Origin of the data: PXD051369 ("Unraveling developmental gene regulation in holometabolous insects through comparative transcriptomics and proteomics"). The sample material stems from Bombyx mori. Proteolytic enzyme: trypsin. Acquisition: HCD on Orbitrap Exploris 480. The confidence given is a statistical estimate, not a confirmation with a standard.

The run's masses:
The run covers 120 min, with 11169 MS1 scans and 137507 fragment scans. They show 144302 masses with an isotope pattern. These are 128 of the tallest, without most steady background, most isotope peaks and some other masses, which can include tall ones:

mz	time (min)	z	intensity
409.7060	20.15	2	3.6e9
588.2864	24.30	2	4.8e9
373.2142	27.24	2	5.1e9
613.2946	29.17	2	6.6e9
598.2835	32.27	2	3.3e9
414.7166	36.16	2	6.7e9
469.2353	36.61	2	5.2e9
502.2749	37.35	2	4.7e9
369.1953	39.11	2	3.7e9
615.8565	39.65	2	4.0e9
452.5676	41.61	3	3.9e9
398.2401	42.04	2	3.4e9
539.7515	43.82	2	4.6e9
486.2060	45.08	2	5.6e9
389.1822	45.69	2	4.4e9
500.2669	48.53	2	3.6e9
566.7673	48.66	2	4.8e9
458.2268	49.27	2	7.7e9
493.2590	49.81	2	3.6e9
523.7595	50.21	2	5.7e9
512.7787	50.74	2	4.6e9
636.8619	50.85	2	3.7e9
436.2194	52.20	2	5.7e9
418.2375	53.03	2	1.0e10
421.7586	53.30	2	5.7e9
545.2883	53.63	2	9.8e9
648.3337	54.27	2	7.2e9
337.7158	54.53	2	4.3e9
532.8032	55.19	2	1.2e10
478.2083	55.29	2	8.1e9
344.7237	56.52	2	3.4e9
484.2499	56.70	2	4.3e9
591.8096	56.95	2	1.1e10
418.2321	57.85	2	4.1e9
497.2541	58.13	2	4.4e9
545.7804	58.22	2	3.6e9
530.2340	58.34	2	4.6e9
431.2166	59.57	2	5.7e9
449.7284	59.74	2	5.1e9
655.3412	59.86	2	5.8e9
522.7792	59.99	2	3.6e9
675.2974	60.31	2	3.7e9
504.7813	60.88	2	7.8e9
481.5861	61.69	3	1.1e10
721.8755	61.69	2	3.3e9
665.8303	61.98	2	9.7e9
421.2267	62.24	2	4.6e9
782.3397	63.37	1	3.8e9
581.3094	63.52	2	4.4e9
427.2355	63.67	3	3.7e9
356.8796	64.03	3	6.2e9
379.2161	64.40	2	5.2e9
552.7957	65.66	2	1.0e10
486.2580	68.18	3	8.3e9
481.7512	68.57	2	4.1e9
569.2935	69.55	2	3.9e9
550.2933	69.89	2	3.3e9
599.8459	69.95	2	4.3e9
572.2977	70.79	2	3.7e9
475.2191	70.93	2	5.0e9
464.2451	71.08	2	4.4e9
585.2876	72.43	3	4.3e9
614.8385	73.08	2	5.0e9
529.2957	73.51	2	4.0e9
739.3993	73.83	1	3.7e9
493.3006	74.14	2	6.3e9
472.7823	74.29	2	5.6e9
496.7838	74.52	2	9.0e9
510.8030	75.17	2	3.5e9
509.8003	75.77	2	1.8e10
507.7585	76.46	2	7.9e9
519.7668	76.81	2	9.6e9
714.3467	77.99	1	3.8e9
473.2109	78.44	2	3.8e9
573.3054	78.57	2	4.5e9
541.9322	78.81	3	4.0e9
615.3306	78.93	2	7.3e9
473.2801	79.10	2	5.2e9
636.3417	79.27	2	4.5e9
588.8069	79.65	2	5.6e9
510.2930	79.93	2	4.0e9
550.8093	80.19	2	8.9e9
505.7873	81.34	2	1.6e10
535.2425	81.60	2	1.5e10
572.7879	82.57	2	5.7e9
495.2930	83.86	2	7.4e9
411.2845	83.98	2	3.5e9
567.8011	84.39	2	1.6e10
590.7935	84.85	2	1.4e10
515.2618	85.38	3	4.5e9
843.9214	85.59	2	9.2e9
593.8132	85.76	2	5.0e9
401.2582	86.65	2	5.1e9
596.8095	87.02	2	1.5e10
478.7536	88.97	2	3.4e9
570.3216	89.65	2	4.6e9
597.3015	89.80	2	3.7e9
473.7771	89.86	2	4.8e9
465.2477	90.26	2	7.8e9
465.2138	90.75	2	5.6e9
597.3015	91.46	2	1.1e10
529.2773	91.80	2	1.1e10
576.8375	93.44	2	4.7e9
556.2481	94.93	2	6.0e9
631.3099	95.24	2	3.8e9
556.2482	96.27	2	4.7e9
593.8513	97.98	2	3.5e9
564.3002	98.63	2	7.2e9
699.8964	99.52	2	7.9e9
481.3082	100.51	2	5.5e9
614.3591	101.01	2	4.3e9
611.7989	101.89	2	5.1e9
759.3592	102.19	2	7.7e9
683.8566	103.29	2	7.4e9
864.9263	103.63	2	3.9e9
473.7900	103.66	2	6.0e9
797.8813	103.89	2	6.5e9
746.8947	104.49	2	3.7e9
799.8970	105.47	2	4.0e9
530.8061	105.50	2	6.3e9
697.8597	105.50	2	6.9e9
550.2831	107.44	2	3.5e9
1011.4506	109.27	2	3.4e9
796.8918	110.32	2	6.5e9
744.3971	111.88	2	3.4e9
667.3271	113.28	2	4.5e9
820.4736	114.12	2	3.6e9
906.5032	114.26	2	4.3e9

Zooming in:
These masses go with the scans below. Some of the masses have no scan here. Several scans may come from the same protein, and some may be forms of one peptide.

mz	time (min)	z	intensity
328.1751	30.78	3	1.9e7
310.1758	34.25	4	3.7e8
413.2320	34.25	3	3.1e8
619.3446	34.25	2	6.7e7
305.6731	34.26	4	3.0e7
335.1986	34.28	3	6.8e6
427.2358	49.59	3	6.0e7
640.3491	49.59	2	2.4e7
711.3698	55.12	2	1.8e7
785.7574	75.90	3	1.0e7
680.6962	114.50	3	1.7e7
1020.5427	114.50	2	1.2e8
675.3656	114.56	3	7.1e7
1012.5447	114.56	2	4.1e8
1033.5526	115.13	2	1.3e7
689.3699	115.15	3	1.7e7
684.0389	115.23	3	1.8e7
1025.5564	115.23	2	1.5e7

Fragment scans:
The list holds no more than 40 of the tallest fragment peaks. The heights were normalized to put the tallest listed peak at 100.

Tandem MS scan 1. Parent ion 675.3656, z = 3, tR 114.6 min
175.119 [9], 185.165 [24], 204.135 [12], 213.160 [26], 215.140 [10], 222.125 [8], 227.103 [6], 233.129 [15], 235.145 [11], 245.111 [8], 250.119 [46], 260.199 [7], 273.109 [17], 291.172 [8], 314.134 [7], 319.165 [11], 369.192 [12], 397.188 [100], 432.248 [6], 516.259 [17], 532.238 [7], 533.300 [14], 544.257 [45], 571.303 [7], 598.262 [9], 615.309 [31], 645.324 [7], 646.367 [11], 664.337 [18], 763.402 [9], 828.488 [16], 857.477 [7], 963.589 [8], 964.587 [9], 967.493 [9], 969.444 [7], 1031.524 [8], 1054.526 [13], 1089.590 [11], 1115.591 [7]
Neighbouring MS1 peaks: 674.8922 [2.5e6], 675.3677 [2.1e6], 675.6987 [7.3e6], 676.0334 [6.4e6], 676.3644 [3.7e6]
Putative peptide: VLLPDTAFISGFVMTLDGK (almost certain, 99%)
Marked peaks:
175.119 [9] unknown, 185.165 [24] a2, 204.135 [12] y2, 213.160 [26] b2, 215.140 [10] unknown, 222.125 [8] unknown, 227.103 [6] unknown, 233.129 [15] unknown, 235.145 [11] unknown, 245.111 [8] unknown, 250.119 [46] unknown, 260.199 [7] unknown, 273.109 [17] unknown, 291.172 [8] unknown, 314.134 [7] int(PDT), 319.165 [11] y3, 369.192 [12] unknown, 397.188 [100] unknown, 432.248 [6] y4, 516.259 [17] y5-NH3, 532.238 [7] int(PDTAF), 533.300 [14] y5, 544.257 [45] unknown, 571.303 [7] unknown, 598.262 [9] unknown, 615.309 [31] unknown, 645.324 [7] int(PDTAFI), 646.367 [11] unknown, 664.337 [18] y6, 763.402 [9] y7, 828.488 [16] unknown, 857.477 [7] b8, 963.589 [8] unknown, 964.587 [9] unknown, 967.493 [9] y9, 969.444 [7] unknown, 1031.524 [8] unknown, 1054.526 [13] y10, 1089.590 [11] unknown, 1115.591 [7] unknown

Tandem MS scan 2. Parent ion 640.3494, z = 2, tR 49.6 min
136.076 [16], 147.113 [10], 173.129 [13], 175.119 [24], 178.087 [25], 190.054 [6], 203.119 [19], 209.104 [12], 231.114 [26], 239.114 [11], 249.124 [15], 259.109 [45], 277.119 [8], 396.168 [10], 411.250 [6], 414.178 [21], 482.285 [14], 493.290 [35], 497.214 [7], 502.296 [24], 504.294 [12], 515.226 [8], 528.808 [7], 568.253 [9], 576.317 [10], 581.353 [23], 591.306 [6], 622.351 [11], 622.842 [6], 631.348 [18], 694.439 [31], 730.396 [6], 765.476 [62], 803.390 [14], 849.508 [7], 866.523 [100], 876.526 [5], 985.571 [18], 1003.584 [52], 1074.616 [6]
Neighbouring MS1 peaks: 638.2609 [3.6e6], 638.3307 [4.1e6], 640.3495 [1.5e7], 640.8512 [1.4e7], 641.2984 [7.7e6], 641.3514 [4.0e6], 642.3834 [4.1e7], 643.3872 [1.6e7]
Putative peptide: (ac)-YAHTAIVAHVR (highly likely, 90%)
Marked peaks:
136.076 [16] immonium Y, 147.113 [10] unknown, 173.129 [13] unknown, 175.119 [24] y1, 178.087 [25] a1, 190.054 [6] unknown, 203.119 [19] unknown, 209.104 [12] int(AH), 231.114 [26] unknown, 239.114 [11] int(HT), 249.124 [15] a2, 259.109 [45] b2-H2O, 277.119 [8] b2, 396.168 [10] b3-H2O, 411.250 [6] y3, 414.178 [21] b3, 482.285 [14] y4, 493.290 [35] y9-H2O++, 497.214 [7] b4-H2O, 502.296 [24] y9++, 504.294 [12] unknown, 515.226 [8] b4, 528.808 [7] y10-H2O++, 568.253 [9] b5-H2O, 576.317 [10] unknown, 581.353 [23] y5, 591.306 [6] unknown, 622.351 [11] unknown, 622.842 [6] unknown, 631.348 [18] precursor-H2O++, 694.439 [31] y6, 730.396 [6] unknown, 765.476 [62] y7, 803.390 [14] unknown, 849.508 [7] unknown, 866.523 [100] y8, 876.526 [5] unknown, 985.571 [18] y9-H2O, 1003.584 [52] y9, 1074.616 [6] y10

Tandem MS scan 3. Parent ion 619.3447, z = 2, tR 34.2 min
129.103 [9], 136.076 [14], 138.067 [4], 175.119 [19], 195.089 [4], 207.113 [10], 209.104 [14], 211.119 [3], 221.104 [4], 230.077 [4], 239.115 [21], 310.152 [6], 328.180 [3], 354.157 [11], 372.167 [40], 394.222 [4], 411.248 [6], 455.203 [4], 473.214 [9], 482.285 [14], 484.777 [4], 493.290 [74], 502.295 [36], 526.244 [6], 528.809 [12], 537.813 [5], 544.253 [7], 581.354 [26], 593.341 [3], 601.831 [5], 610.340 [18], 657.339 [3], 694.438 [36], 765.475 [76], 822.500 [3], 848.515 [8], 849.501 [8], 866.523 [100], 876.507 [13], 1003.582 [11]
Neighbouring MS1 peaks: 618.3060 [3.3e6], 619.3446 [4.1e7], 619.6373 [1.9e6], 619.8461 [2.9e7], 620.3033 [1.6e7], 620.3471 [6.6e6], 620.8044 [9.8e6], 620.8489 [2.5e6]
Against scan 2, this peptide measures about 42.01 Da lighter. Shared peaks include scan 2's y3, y4, y5, y6, y7, y8, y9 and y9++. Shifted by that mass: scan 2's b3 to 372.167, b4 to 473.214.
Putative peptide: YAHTAIVAHVR (almost certain, 99%)
Marked peaks:
129.103 [9] unknown, 136.076 [14] immonium Y, 138.067 [4] unknown, 175.119 [19] y1, 195.089 [4] unknown, 207.113 [10] a2, 209.104 [14] int(AH), 211.119 [3] int(HT-CO), 221.104 [4] int(HT-H2O), 230.077 [4] unknown, 239.115 [21] int(HT), 310.152 [6] int(AHT), 328.180 [3] unknown, 354.157 [11] b3-H2O, 372.167 [40] b3, 394.222 [4] y3-NH3, 411.248 [6] y3, 455.203 [4] b4-H2O, 473.214 [9] b4, 482.285 [14] y4, 484.777 [4] unknown, 493.290 [74] y9-H2O++, 502.295 [36] y9++, 526.244 [6] b5-H2O, 528.809 [12] y10-H2O++, 537.813 [5] y10++, 544.253 [7] b5, 581.354 [26] y5, 593.341 [3] unknown, 601.831 [5] unknown, 610.340 [18] precursor-H2O++, 657.339 [3] b6, 694.438 [36] y6, 765.475 [76] y7, 822.500 [3] unknown, 848.515 [8] y8-H2O, 849.501 [8] y8-NH3, 866.523 [100] y8, 876.507 [13] unknown, 1003.582 [11] y9

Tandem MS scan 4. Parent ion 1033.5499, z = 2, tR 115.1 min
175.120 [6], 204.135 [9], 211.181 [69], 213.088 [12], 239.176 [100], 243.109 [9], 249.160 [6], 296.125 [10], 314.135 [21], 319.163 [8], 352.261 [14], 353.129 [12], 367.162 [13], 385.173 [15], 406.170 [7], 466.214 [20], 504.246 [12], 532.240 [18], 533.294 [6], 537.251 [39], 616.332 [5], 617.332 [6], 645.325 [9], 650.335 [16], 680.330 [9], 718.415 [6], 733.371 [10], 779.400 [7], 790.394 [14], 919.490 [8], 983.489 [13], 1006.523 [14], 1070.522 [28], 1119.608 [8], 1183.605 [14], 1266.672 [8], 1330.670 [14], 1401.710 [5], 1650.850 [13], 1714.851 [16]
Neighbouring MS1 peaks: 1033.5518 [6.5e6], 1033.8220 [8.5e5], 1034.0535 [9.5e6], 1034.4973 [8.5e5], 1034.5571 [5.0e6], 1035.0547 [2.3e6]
Relative to scan 1, the neutral mass is about 42.01 Da heavier. Shared peaks include that scan's y2, y3 and y5.
Putative peptide: (+26)-VLLPDTAFISGFVM(ox)TLDGK (highly likely, 85%)
Marked peaks:
175.120 [6] unknown, 204.135 [9] y2, 211.181 [69] a2, 213.088 [12] int(PD), 239.176 [100] b2, 243.109 [9] unknown, 249.160 [6] unknown, 296.125 [10] int(PDT-H2O), 314.135 [21] int(PDT), 319.163 [8] y3, 352.261 [14] b3, 353.129 [12] unknown, 367.162 [13] unknown, 385.173 [15] int(PDTA), 406.170 [7] unknown, 466.214 [20] unknown, 504.246 [12] unknown, 532.240 [18] int(PDTAF), 533.294 [6] y5, 537.251 [39] unknown, 616.332 [5] y6-CH4SO, 617.332 [6] unknown, 645.325 [9] int(PDTAFI), 650.335 [16] unknown, 680.330 [9] y6, 718.415 [6] b7-H2O, 733.371 [10] unknown, 779.400 [7] y7, 790.394 [14] unknown, 919.490 [8] y9-CH4SO, 983.489 [13] y9, 1006.523 [14] y10-CH4SO, 1070.522 [28] y10, 1119.608 [8] y11-CH4SO, 1183.605 [14] y11, 1266.672 [8] y12-CH4SO, 1330.670 [14] y12, 1401.710 [5] y13, 1650.850 [13] y16-CH4SO, 1714.851 [16] y16

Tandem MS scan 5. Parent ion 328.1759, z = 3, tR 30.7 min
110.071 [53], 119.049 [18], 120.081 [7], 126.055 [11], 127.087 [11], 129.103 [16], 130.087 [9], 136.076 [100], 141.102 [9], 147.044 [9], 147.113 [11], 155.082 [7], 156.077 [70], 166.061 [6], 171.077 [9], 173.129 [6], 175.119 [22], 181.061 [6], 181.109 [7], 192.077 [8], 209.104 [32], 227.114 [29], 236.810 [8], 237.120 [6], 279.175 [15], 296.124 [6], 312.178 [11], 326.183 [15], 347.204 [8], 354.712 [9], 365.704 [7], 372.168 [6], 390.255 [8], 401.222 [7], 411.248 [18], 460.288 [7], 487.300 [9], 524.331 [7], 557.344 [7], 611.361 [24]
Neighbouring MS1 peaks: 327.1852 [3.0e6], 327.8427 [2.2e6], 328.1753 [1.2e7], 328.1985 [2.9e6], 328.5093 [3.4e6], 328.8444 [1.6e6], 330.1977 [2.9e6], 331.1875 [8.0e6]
Relative to scan 3, the neutral mass is about 255.17 Da lighter. The peaks in common include scan 3's b3. Shifted by that mass: that scan's y3 to 156.077 (y1 here), y4 to 227.114 (y2 here), y5 to 326.183 (y3 here).
Putative peptide: YAHTAIVAH (almost certain, 98%)
Marked peaks:
110.071 [53] immonium H, 119.049 [18] unknown, 120.081 [7] unknown, 126.055 [11] unknown, 127.087 [11] unknown, 129.103 [16] unknown, 130.087 [9] unknown, 136.076 [100] immonium Y, 141.102 [9] unknown, 147.044 [9] unknown, 147.113 [11] unknown, 155.082 [7] unknown, 156.077 [70] y1, 166.061 [6] unknown, 171.077 [9] unknown, 173.129 [6] unknown, 175.119 [22] unknown, 181.061 [6] unknown, 181.109 [7] unknown, 192.077 [8] unknown, 209.104 [32] y2-H2O, 227.114 [29] y2, 236.810 [8] unknown, 237.120 [6] unknown, 279.175 [15] unknown, 296.124 [6] unknown, 312.178 [11] unknown, 326.183 [15] y3, 347.204 [8] unknown, 354.712 [9] unknown, 365.704 [7] y7-H2O++, 372.168 [6] b3, 390.255 [8] unknown, 401.222 [7] y8-H2O++, 411.248 [18] unknown, 460.288 [7] unknown, 487.300 [9] unknown, 524.331 [7] unknown, 557.344 [7] unknown, 611.361 [24] unknown

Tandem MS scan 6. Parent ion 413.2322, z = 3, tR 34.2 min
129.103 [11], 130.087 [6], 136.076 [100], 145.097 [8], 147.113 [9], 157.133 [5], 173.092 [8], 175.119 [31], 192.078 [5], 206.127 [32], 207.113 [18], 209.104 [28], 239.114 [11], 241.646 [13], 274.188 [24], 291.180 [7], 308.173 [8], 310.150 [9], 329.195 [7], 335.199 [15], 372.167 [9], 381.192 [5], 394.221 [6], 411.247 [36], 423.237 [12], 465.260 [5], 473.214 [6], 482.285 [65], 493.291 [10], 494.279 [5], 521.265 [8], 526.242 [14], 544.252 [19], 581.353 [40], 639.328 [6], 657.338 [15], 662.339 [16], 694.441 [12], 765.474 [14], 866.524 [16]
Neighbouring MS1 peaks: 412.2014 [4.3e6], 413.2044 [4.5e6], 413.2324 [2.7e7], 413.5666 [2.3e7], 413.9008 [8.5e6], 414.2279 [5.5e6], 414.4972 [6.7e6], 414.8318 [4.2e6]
The same neutral mass as scan 3, in a different charge state and at about the same time. Shared peaks include scan 3's b6, y1, y3, y4, y5, y6, y7 and y8.
Putative peptide: YAHTAIVAHVR (almost certain, 99%)
Marked peaks:
129.103 [11] unknown, 130.087 [6] unknown, 136.076 [100] immonium Y, 145.097 [8] int(TA-CO), 147.113 [9] unknown, 157.133 [5] unknown, 173.092 [8] int(TA), 175.119 [31] y1, 192.078 [5] unknown, 206.127 [32] y3++, 207.113 [18] a2, 209.104 [28] int(AH), 239.114 [11] int(HT), 241.646 [13] y4++, 274.188 [24] y2, 291.180 [7] y5++, 308.173 [8] int(VAH), 310.150 [9] int(AHT), 329.195 [7] unknown, 335.199 [15] y9+++, 372.167 [9] b3, 381.192 [5] int(AHTA), 394.221 [6] y3-NH3, 411.247 [36] y3, 423.237 [12] int(HTAI), 465.260 [5] y4-NH3, 473.214 [6] b4, 482.285 [65] y4, 493.291 [10] y9-H2O++, 494.279 [5] unknown, 521.265 [8] unknown, 526.242 [14] b5-H2O, 544.252 [19] b5, 581.353 [40] y5, 639.328 [6] b6-H2O, 657.338 [15] b6, 662.339 [16] unknown, 694.441 [12] y6, 765.474 [14] y7, 866.524 [16] y8

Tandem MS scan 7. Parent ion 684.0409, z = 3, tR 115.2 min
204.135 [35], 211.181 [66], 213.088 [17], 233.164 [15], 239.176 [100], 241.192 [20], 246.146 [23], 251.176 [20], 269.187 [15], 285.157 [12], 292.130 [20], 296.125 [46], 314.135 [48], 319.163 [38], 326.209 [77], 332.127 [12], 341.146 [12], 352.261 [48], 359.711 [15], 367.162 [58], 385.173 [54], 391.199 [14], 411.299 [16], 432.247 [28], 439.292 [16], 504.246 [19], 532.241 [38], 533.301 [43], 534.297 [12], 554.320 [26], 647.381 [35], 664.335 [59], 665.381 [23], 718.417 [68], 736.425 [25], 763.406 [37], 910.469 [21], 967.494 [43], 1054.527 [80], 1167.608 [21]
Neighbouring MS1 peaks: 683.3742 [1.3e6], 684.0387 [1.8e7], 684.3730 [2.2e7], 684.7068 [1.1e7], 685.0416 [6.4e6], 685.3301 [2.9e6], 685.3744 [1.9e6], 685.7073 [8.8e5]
Against scan 4, this peptide measures about 15.98 Da lighter. Recurring here: that scan's b2, b3, y2 and y3. Shifted by that mass: scan 4's y6 to 664.335, y7 to 763.406, y9 to 967.494, y10 to 1054.527, y11 to 1167.608.
Putative peptide: (+26)-VLLPDTAFISGFVMTLDGK (highly likely, 85%)
Marked peaks:
204.135 [35] y2, 211.181 [66] a2, 213.088 [17] int(PD), 233.164 [15] unknown, 239.176 [100] b2, 241.192 [20] unknown, 246.146 [23] unknown, 251.176 [20] unknown, 269.187 [15] unknown, 285.157 [12] unknown, 292.130 [20] int(SGF), 296.125 [46] int(PDT-H2O), 314.135 [48] int(PDT), 319.163 [38] y3, 326.209 [77] unknown, 332.127 [12] unknown, 341.146 [12] unknown, 352.261 [48] b3, 359.711 [15] unknown, 367.162 [58] unknown, 385.173 [54] int(PDTA), 391.199 [14] int(SGFV), 411.299 [16] unknown, 432.247 [28] y4, 439.292 [16] unknown, 504.246 [19] unknown, 532.241 [38] int(PDTAF), 533.301 [43] unknown, 534.297 [12] unknown, 554.320 [26] unknown, 647.381 [35] b6-H2O, 664.335 [59] y6, 665.381 [23] unknown, 718.417 [68] b7-H2O, 736.425 [25] b7, 763.406 [37] y7, 910.469 [21] y8, 967.494 [43] y9, 1054.527 [80] y10, 1167.608 [21] y11

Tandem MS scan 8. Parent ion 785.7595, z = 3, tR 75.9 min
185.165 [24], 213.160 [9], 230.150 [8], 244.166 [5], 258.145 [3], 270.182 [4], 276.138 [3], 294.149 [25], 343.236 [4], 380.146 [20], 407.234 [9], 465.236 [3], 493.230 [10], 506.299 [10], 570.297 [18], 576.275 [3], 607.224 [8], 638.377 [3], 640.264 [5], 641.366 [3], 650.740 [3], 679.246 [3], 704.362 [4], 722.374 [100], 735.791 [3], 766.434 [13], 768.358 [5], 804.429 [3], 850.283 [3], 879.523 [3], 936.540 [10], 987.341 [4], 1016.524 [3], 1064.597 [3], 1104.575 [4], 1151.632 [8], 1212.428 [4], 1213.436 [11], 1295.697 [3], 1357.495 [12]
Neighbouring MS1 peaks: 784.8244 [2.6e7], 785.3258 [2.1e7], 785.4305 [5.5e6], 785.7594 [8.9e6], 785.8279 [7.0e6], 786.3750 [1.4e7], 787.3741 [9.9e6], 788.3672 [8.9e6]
Putative peptide: KEAAQIYQTAVSQGIGAAHIAAR picked at isotope +1 (highly likely, 90%)
Marked peaks:
185.165 [24] unknown, 213.160 [9] unknown, 230.150 [8] a2, 244.166 [5] unknown, 258.145 [3] b2, 270.182 [4] unknown, 276.138 [3] unknown, 294.149 [25] unknown, 343.236 [4] unknown, 380.146 [20] unknown, 407.234 [9] unknown, 465.236 [3] unknown, 493.230 [10] unknown, 506.299 [10] unknown, 570.297 [18] unknown, 576.275 [3] unknown, 607.224 [8] unknown, 638.377 [3] y6, 640.264 [5] unknown, 641.366 [3] b6, 650.740 [3] unknown, 679.246 [3] unknown, 704.362 [4] unknown, 722.374 [100] unknown, 735.791 [3] unknown, 766.434 [13] y8, 768.358 [5] unknown, 804.429 [3] b7, 850.283 [3] unknown, 879.523 [3] y9, 936.540 [10] y10, 987.341 [4] unknown, 1016.524 [3] unknown, 1064.597 [3] y11, 1104.575 [4] b10, 1151.632 [8] y12, 1212.428 [4] unknown, 1213.436 [11] unknown, 1295.697 [3] unknown, 1357.495 [12] unknown

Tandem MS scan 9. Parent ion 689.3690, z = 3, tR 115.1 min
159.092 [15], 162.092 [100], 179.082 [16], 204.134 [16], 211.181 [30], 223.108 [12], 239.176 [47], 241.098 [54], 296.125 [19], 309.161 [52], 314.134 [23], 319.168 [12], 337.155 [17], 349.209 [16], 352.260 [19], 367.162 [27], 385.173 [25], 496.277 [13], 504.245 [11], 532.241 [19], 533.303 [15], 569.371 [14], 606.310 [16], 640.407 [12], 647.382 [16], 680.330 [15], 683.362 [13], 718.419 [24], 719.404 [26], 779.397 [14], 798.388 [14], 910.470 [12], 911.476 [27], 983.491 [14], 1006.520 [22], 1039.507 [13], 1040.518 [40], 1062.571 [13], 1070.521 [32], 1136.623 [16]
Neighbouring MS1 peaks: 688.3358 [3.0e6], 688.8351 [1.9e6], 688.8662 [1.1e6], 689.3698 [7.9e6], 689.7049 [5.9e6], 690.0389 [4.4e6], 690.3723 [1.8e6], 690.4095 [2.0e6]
Putative peptide: (+26)-VLLPDTAFISGFVM(ox)TLDGK (about even, 40%)
Marked peaks:
159.092 [15] unknown, 162.092 [100] unknown, 179.082 [16] unknown, 204.134 [16] y2, 211.181 [30] a2, 223.108 [12] unknown, 239.176 [47] b2, 241.098 [54] unknown, 296.125 [19] int(PDT-H2O), 309.161 [52] unknown, 314.134 [23] int(PDT), 319.168 [12] unknown, 337.155 [17] unknown, 349.209 [16] unknown, 352.260 [19] b3, 367.162 [27] unknown, 385.173 [25] int(PDTA), 496.277 [13] unknown, 504.245 [11] unknown, 532.241 [19] int(PDTAF), 533.303 [15] unknown, 569.371 [14] unknown, 606.310 [16] unknown, 640.407 [12] unknown, 647.382 [16] b6-H2O, 680.330 [15] y6, 683.362 [13] precursor-H2O+++, 718.419 [24] b7-H2O, 719.404 [26] unknown, 779.397 [14] y7, 798.388 [14] unknown, 910.470 [12] unknown, 911.476 [27] unknown, 983.491 [14] y9, 1006.520 [22] y10-CH4SO, 1039.507 [13] unknown, 1040.518 [40] unknown, 1062.571 [13] unknown, 1070.521 [32] y10, 1136.623 [16] unknown

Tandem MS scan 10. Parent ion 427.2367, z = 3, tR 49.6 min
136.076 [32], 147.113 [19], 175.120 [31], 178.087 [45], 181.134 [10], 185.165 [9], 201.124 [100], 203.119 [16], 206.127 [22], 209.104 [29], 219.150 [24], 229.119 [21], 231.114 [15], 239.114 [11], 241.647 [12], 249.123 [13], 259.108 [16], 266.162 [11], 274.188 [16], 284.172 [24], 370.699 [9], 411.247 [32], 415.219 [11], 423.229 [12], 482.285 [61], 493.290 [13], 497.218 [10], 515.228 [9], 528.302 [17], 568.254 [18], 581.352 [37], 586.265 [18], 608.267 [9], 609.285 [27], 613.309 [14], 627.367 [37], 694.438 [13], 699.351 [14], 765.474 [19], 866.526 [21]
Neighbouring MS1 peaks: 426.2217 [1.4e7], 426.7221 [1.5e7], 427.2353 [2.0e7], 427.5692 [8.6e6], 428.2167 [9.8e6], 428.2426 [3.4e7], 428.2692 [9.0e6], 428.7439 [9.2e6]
Same neutral mass as scan 2, at another charge and at about the same time. Shared peaks include that scan's b4, y1, y3, y4, y5, y6, y7 and y8.
Putative peptide: (ac)-YAHTAIVAHVR (highly likely, 85%)
Marked peaks:
136.076 [32] immonium Y, 147.113 [19] unknown, 175.120 [31] y1, 178.087 [45] a1, 181.134 [10] unknown, 185.165 [9] unknown, 201.124 [100] unknown, 203.119 [16] unknown, 206.127 [22] y3++, 209.104 [29] int(AH), 219.150 [24] unknown, 229.119 [21] unknown, 231.114 [15] unknown, 239.114 [11] int(HT), 241.647 [12] y4++, 249.123 [13] a2, 259.108 [16] b2-H2O, 266.162 [11] unknown, 274.188 [16] y2, 284.172 [24] unknown, 370.699 [9] unknown, 411.247 [32] y3, 415.219 [11] unknown, 423.229 [12] unknown, 482.285 [61] y4, 493.290 [13] y9-H2O++, 497.218 [10] b4-H2O, 515.228 [9] b4, 528.302 [17] unknown, 568.254 [18] b5-H2O, 581.352 [37] y5, 586.265 [18] b5, 608.267 [9] unknown, 609.285 [27] unknown, 613.309 [14] unknown, 627.367 [37] unknown, 694.438 [13] y6, 699.351 [14] b6, 765.474 [19] y7, 866.526 [21] y8

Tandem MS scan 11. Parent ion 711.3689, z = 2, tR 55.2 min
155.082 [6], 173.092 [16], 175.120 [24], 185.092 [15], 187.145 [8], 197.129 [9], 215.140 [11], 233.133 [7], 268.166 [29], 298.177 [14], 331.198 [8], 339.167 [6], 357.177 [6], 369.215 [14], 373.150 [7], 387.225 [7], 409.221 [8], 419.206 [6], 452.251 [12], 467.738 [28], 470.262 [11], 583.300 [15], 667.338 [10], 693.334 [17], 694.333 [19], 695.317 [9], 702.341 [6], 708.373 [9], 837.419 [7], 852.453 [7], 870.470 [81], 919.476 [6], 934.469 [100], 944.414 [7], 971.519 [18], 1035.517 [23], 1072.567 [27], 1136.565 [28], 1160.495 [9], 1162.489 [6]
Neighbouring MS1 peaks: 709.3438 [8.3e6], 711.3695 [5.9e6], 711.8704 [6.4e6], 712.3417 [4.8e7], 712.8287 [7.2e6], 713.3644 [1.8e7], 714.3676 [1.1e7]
Putative peptide: ATITTPETM(ox)VVSR (almost certain, 99%)
Marked peaks:
155.082 [6] b2-H2O, 173.092 [16] b2, 175.120 [24] y1, 185.092 [15] unknown, 187.145 [8] int(TI-CO), 197.129 [9] int(TI-H2O), 215.140 [11] int(TI), 233.133 [7] unknown, 268.166 [29] b3-H2O, 298.177 [14] unknown, 331.198 [8] unknown, 339.167 [6] unknown, 357.177 [6] unknown, 369.215 [14] b4-H2O, 373.150 [7] unknown, 387.225 [7] b4, 409.221 [8] unknown, 419.206 [6] unknown, 452.251 [12] unknown, 467.738 [28] y8++, 470.262 [11] b5-H2O, 583.300 [15] unknown, 667.338 [10] y12-NH3++, 693.334 [17] unknown, 694.333 [19] unknown, 695.317 [9] unknown, 702.341 [6] unknown, 708.373 [9] y6, 837.419 [7] y7, 852.453 [7] unknown, 870.470 [81] y8-CH4SO, 919.476 [6] unknown, 934.469 [100] y8, 944.414 [7] unknown, 971.519 [18] y9-CH4SO, 1035.517 [23] y9, 1072.567 [27] y10-CH4SO, 1136.565 [28] y10, 1160.495 [9] unknown, 1162.489 [6] unknown

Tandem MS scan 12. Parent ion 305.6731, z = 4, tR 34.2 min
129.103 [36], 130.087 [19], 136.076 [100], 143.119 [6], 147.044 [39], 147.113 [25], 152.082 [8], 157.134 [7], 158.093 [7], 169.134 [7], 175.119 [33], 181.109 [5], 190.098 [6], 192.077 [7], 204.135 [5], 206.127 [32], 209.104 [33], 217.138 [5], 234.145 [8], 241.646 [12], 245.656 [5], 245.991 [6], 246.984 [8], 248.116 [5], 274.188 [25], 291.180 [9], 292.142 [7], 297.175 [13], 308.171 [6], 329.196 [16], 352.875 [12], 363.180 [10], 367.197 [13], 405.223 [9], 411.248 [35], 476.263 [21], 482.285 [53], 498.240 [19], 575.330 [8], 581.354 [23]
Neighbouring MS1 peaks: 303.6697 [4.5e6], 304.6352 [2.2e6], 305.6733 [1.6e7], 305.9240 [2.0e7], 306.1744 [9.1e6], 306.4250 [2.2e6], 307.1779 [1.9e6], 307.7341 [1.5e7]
Compared with scan 6, the neutral mass is about 18.01 Da lighter. Recurring here: that scan's y1, y2, y3, y3++, y4, y4++, y5 and y5++. Shifted by that mass, divided by the ion's charge: that scan's y9+++ to 329.196.
Putative peptide: YAHT(-h2o)AIVAHVR (more likely than not, 80%)
Marked peaks:
129.103 [36] unknown, 130.087 [19] unknown, 136.076 [100] immonium Y, 143.119 [6] unknown, 147.044 [39] unknown, 147.113 [25] unknown, 152.082 [8] unknown, 157.134 [7] unknown, 158.093 [7] y1-NH3, 169.134 [7] unknown, 175.119 [33] y1, 181.109 [5] int(AH-CO), 190.098 [6] unknown, 192.077 [7] unknown, 204.135 [5] unknown, 206.127 [32] y3++, 209.104 [33] int(AH), 217.138 [5] unknown, 234.145 [8] unknown, 241.646 [12] y4++, 245.656 [5] unknown, 245.991 [6] unknown, 246.984 [8] unknown, 248.116 [5] unknown, 274.188 [25] y2, 291.180 [9] y5++, 292.142 [7] int(AHT(-h2o)), 297.175 [13] unknown, 308.171 [6] int(VAH), 329.196 [16] y9+++, 352.875 [12] y10+++, 363.180 [10] int(AHT(-h2o)A), 367.197 [13] unknown, 405.223 [9] b8++, 411.248 [35] y3, 476.263 [21] unknown, 482.285 [53] y4, 498.240 [19] unknown, 575.330 [8] unknown, 581.354 [23] y5

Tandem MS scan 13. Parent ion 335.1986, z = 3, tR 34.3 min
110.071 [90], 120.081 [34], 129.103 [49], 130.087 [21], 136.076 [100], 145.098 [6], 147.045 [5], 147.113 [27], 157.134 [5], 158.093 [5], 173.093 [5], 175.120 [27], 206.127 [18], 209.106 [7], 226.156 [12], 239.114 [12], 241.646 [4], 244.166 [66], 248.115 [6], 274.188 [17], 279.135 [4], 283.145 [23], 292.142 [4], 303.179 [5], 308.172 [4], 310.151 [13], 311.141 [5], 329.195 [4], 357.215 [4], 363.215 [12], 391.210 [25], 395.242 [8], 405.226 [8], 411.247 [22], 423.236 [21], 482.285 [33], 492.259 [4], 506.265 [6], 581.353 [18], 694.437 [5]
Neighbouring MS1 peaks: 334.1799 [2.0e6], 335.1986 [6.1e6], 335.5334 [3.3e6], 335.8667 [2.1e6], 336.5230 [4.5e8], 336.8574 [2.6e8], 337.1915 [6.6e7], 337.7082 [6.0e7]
Relative to scan 6, this peptide measures about 234.10 Da lighter. The two peak together, so the shorter may have broken off the longer in the ion source. Shared peaks include that scan's y1, y2, y3, y3++, y4, y4++, y5 and y6. Shifted by that mass: that scan's b4 to 239.114 (b2 here), b5 to 310.151 (b3 here), b6 to 423.236 (b4 here).
Putative peptide: HTAIVAHVR (almost certain, 99%)
Marked peaks:
110.071 [90] immonium H, 120.081 [34] unknown, 129.103 [49] unknown, 130.087 [21] unknown, 136.076 [100] unknown, 145.098 [6] int(TA-CO), 147.045 [5] unknown, 147.113 [27] unknown, 157.134 [5] unknown, 158.093 [5] y1-NH3, 173.093 [5] int(TA), 175.120 [27] y1, 206.127 [18] y3++, 209.106 [7] int(AH), 226.156 [12] unknown, 239.114 [12] b2, 241.646 [4] y4++, 244.166 [66] unknown, 248.115 [6] unknown, 274.188 [17] y2, 279.135 [4] unknown, 283.145 [23] unknown, 292.142 [4] b3-H2O, 303.179 [5] unknown, 308.172 [4] int(VAH), 310.151 [13] b3, 311.141 [5] unknown, 329.195 [4] precursor-H2O+++, 357.215 [4] unknown, 363.215 [12] unknown, 391.210 [25] unknown, 395.242 [8] a4, 405.226 [8] b4-H2O, 411.247 [22] y3, 423.236 [21] b4, 482.285 [33] y4, 492.259 [4] unknown, 506.265 [6] unknown, 581.353 [18] y5, 694.437 [5] y6

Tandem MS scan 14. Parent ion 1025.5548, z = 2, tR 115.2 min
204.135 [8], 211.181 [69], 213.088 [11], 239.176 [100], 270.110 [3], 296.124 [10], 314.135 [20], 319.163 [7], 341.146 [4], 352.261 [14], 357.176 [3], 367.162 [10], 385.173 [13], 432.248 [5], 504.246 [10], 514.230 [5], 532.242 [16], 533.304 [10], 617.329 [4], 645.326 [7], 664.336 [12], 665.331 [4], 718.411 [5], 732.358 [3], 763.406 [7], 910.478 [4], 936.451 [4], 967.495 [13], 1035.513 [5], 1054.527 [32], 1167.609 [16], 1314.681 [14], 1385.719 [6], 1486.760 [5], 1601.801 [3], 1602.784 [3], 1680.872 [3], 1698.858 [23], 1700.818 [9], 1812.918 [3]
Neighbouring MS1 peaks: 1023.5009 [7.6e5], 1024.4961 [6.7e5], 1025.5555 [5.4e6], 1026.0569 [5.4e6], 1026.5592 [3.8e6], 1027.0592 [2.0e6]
Same neutral mass as scan 7, in a different charge state and at about the same time. Recurring here: scan 7's y3, y4, y6, y7, y8, y9, y10 and y11.
Putative peptide: (+26)-VLLPDTAFISGFVMTLDGK (highly likely, 85%)
Marked peaks:
204.135 [8] y2, 211.181 [69] a2, 213.088 [11] int(PD), 239.176 [100] b2, 270.110 [3] unknown, 296.124 [10] int(PDT-H2O), 314.135 [20] int(PDT), 319.163 [7] y3, 341.146 [4] unknown, 352.261 [14] b3, 357.176 [3] unknown, 367.162 [10] unknown, 385.173 [13] int(PDTA), 432.248 [5] y4, 504.246 [10] unknown, 514.230 [5] unknown, 532.242 [16] int(PDTAF), 533.304 [10] unknown, 617.329 [4] unknown, 645.326 [7] int(PDTAFI), 664.336 [12] y6, 665.331 [4] unknown, 718.411 [5] b7-H2O, 732.358 [3] unknown, 763.406 [7] y7, 910.478 [4] y8, 936.451 [4] unknown, 967.495 [13] y9, 1035.513 [5] unknown, 1054.527 [32] y10, 1167.609 [16] y11, 1314.681 [14] y12, 1385.719 [6] y13, 1486.760 [5] y14, 1601.801 [3] y15, 1602.784 [3] unknown, 1680.872 [3] unknown, 1698.858 [23] y16, 1700.818 [9] unknown, 1812.918 [3] unknown

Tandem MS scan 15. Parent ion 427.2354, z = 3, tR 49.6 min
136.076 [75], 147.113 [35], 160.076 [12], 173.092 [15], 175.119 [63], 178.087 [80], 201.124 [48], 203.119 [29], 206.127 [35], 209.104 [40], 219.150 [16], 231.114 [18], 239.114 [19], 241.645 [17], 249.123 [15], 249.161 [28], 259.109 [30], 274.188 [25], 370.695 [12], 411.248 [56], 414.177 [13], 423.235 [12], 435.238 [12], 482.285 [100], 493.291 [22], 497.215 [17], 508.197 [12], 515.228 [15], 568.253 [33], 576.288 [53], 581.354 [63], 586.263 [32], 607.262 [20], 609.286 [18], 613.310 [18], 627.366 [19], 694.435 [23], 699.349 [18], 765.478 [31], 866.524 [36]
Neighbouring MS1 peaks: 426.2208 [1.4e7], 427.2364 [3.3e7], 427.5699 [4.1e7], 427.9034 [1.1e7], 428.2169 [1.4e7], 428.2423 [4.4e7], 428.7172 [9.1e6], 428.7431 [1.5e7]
The same neutral mass as scan 2, at another charge and at about the same time. Shared peaks include scan 2's b4, y1, y3, y4, y5, y6, y7 and y8.
Putative peptide: (ac)-YAHTAIVAHVR (highly likely, 85%)
Marked peaks:
136.076 [75] immonium Y, 147.113 [35] unknown, 160.076 [12] unknown, 173.092 [15] int(TA), 175.119 [63] y1, 178.087 [80] a1, 201.124 [48] unknown, 203.119 [29] unknown, 206.127 [35] y3++, 209.104 [40] int(AH), 219.150 [16] unknown, 231.114 [18] unknown, 239.114 [19] int(HT), 241.645 [17] y4++, 249.123 [15] a2, 249.161 [28] unknown, 259.109 [30] b2-H2O, 274.188 [25] y2, 370.695 [12] unknown, 411.248 [56] y3, 414.177 [13] b3, 423.235 [12] int(HTAI), 435.238 [12] unknown, 482.285 [100] y4, 493.291 [22] y9-H2O++, 497.215 [17] b4-H2O, 508.197 [12] unknown, 515.228 [15] b4, 568.253 [33] b5-H2O, 576.288 [53] unknown, 581.354 [63] y5, 586.263 [32] b5, 607.262 [20] unknown, 609.286 [18] unknown, 613.310 [18] unknown, 627.366 [19] unknown, 694.435 [23] y6, 699.349 [18] b6, 765.478 [31] y7, 866.524 [36] y8

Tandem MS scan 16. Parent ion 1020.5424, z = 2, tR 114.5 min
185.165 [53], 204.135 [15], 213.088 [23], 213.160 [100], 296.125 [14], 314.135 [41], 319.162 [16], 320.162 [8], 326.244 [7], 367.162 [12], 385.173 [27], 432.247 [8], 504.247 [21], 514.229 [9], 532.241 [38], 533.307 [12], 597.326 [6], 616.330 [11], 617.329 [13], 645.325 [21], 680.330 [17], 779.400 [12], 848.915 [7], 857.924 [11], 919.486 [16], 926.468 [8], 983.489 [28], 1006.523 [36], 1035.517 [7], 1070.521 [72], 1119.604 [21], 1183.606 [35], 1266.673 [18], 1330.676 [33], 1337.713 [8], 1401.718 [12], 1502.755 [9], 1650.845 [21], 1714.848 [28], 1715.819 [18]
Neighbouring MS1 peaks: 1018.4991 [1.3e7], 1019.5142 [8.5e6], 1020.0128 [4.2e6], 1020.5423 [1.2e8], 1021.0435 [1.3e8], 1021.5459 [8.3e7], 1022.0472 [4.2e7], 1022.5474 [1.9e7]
Relative to scan 1, this peptide measures about 16.00 Da heavier. The peaks in common include scan 1's b2, y2, y3 and y4. Shifted by that mass: that scan's y6 to 680.330, y7 to 779.400, y9 to 983.489, y10 to 1070.521.
Putative peptide: VLLPDTAFISGFVM(ox)TLDGK (almost certain, 99%)
Marked peaks:
185.165 [53] a2, 204.135 [15] y2, 213.088 [23] int(PD), 213.160 [100] b2, 296.125 [14] int(PDT-H2O), 314.135 [41] int(PDT), 319.162 [16] y3, 320.162 [8] int(TAF), 326.244 [7] b3, 367.162 [12] unknown, 385.173 [27] int(PDTA), 432.247 [8] y4, 504.247 [21] unknown, 514.229 [9] unknown, 532.241 [38] int(PDTAF), 533.307 [12] unknown, 597.326 [6] unknown, 616.330 [11] y6-CH4SO, 617.329 [13] unknown, 645.325 [21] int(PDTAFI), 680.330 [17] y6, 779.400 [12] y7, 848.915 [7] y16-H2O++, 857.924 [11] y16++, 919.486 [16] y9-CH4SO, 926.468 [8] y8, 983.489 [28] y9, 1006.523 [36] y10-CH4SO, 1035.517 [7] unknown, 1070.521 [72] y10, 1119.604 [21] y11-CH4SO, 1183.606 [35] y11, 1266.673 [18] y12-CH4SO, 1330.676 [33] y12, 1337.713 [8] y13-CH4SO, 1401.718 [12] y13, 1502.755 [9] y14, 1650.845 [21] y16-CH4SO, 1714.848 [28] y16, 1715.819 [18] unknown

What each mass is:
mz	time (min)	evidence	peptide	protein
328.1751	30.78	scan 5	YAHTAIVAH	Inter-alpha-trypsin inhibitor heavy chain H4-like (A0A8R2HM57)
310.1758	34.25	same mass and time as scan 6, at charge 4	YAHTAIVAHVR	Inter-alpha-trypsin inhibitor heavy chain H4-like (A0A8R2HM57)
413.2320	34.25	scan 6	YAHTAIVAHVR	Inter-alpha-trypsin inhibitor heavy chain H4-like (A0A8R2HM57)
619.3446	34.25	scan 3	YAHTAIVAHVR	Inter-alpha-trypsin inhibitor heavy chain H4-like (A0A8R2HM57)
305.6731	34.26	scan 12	YAHT(-h2o)AIVAHVR (uncertain)	Inter-alpha-trypsin inhibitor heavy chain H4-like (A0A8R2HM57), if the peptide is right
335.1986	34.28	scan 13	HTAIVAHVR	Inter-alpha-trypsin inhibitor heavy chain H4-like (A0A8R2HM57)
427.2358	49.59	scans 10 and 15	(ac)-YAHTAIVAHVR	Inter-alpha-trypsin inhibitor heavy chain H4-like (A0A8R2HM57)
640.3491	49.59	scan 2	(ac)-YAHTAIVAHVR	Inter-alpha-trypsin inhibitor heavy chain H4-like (A0A8R2HM57)
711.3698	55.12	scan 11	ATITTPETM(ox)VVSR	Inter-alpha-trypsin inhibitor heavy chain H4-like (A0A8R2HM57)
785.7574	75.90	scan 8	KEAAQIYQTAVSQGIGAAHIAAR picked at isotope +1	Inter-alpha-trypsin inhibitor heavy chain H4-like (A0A8R2HM57)
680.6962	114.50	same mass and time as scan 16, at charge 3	VLLPDTAFISGFVM(ox)TLDGK	Inter-alpha-trypsin inhibitor heavy chain H4-like (A0A8R2HM57)
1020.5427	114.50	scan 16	VLLPDTAFISGFVM(ox)TLDGK	Inter-alpha-trypsin inhibitor heavy chain H4-like (A0A8R2HM57)
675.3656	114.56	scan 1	VLLPDTAFISGFVMTLDGK	Inter-alpha-trypsin inhibitor heavy chain H4-like (A0A8R2HM57)
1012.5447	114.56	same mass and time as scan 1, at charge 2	VLLPDTAFISGFVMTLDGK	Inter-alpha-trypsin inhibitor heavy chain H4-like (A0A8R2HM57)
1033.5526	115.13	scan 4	(+26)-VLLPDTAFISGFVM(ox)TLDGK	Inter-alpha-trypsin inhibitor heavy chain H4-like (A0A8R2HM57)
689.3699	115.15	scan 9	(+26)-VLLPDTAFISGFVM(ox)TLDGK (only a guess)	Inter-alpha-trypsin inhibitor heavy chain H4-like (A0A8R2HM57), if the peptide is right
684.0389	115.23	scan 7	(+26)-VLLPDTAFISGFVMTLDGK	Inter-alpha-trypsin inhibitor heavy chain H4-like (A0A8R2HM57)
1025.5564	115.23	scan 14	(+26)-VLLPDTAFISGFVMTLDGK	Inter-alpha-trypsin inhibitor heavy chain H4-like (A0A8R2HM57)

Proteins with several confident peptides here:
- Scans 1, 2, 3, 4, 5, 6, 7, 8, 10, 11, 13, 14, 15 and 16: 6 peptides of Inter-alpha-trypsin inhibitor heavy chain H4-like (A0A8R2HM57). These scans cover residues 23-35, 73-83, 96-114 and 124-146 of its 898 residues. Scans 9 and 12 may belong here too.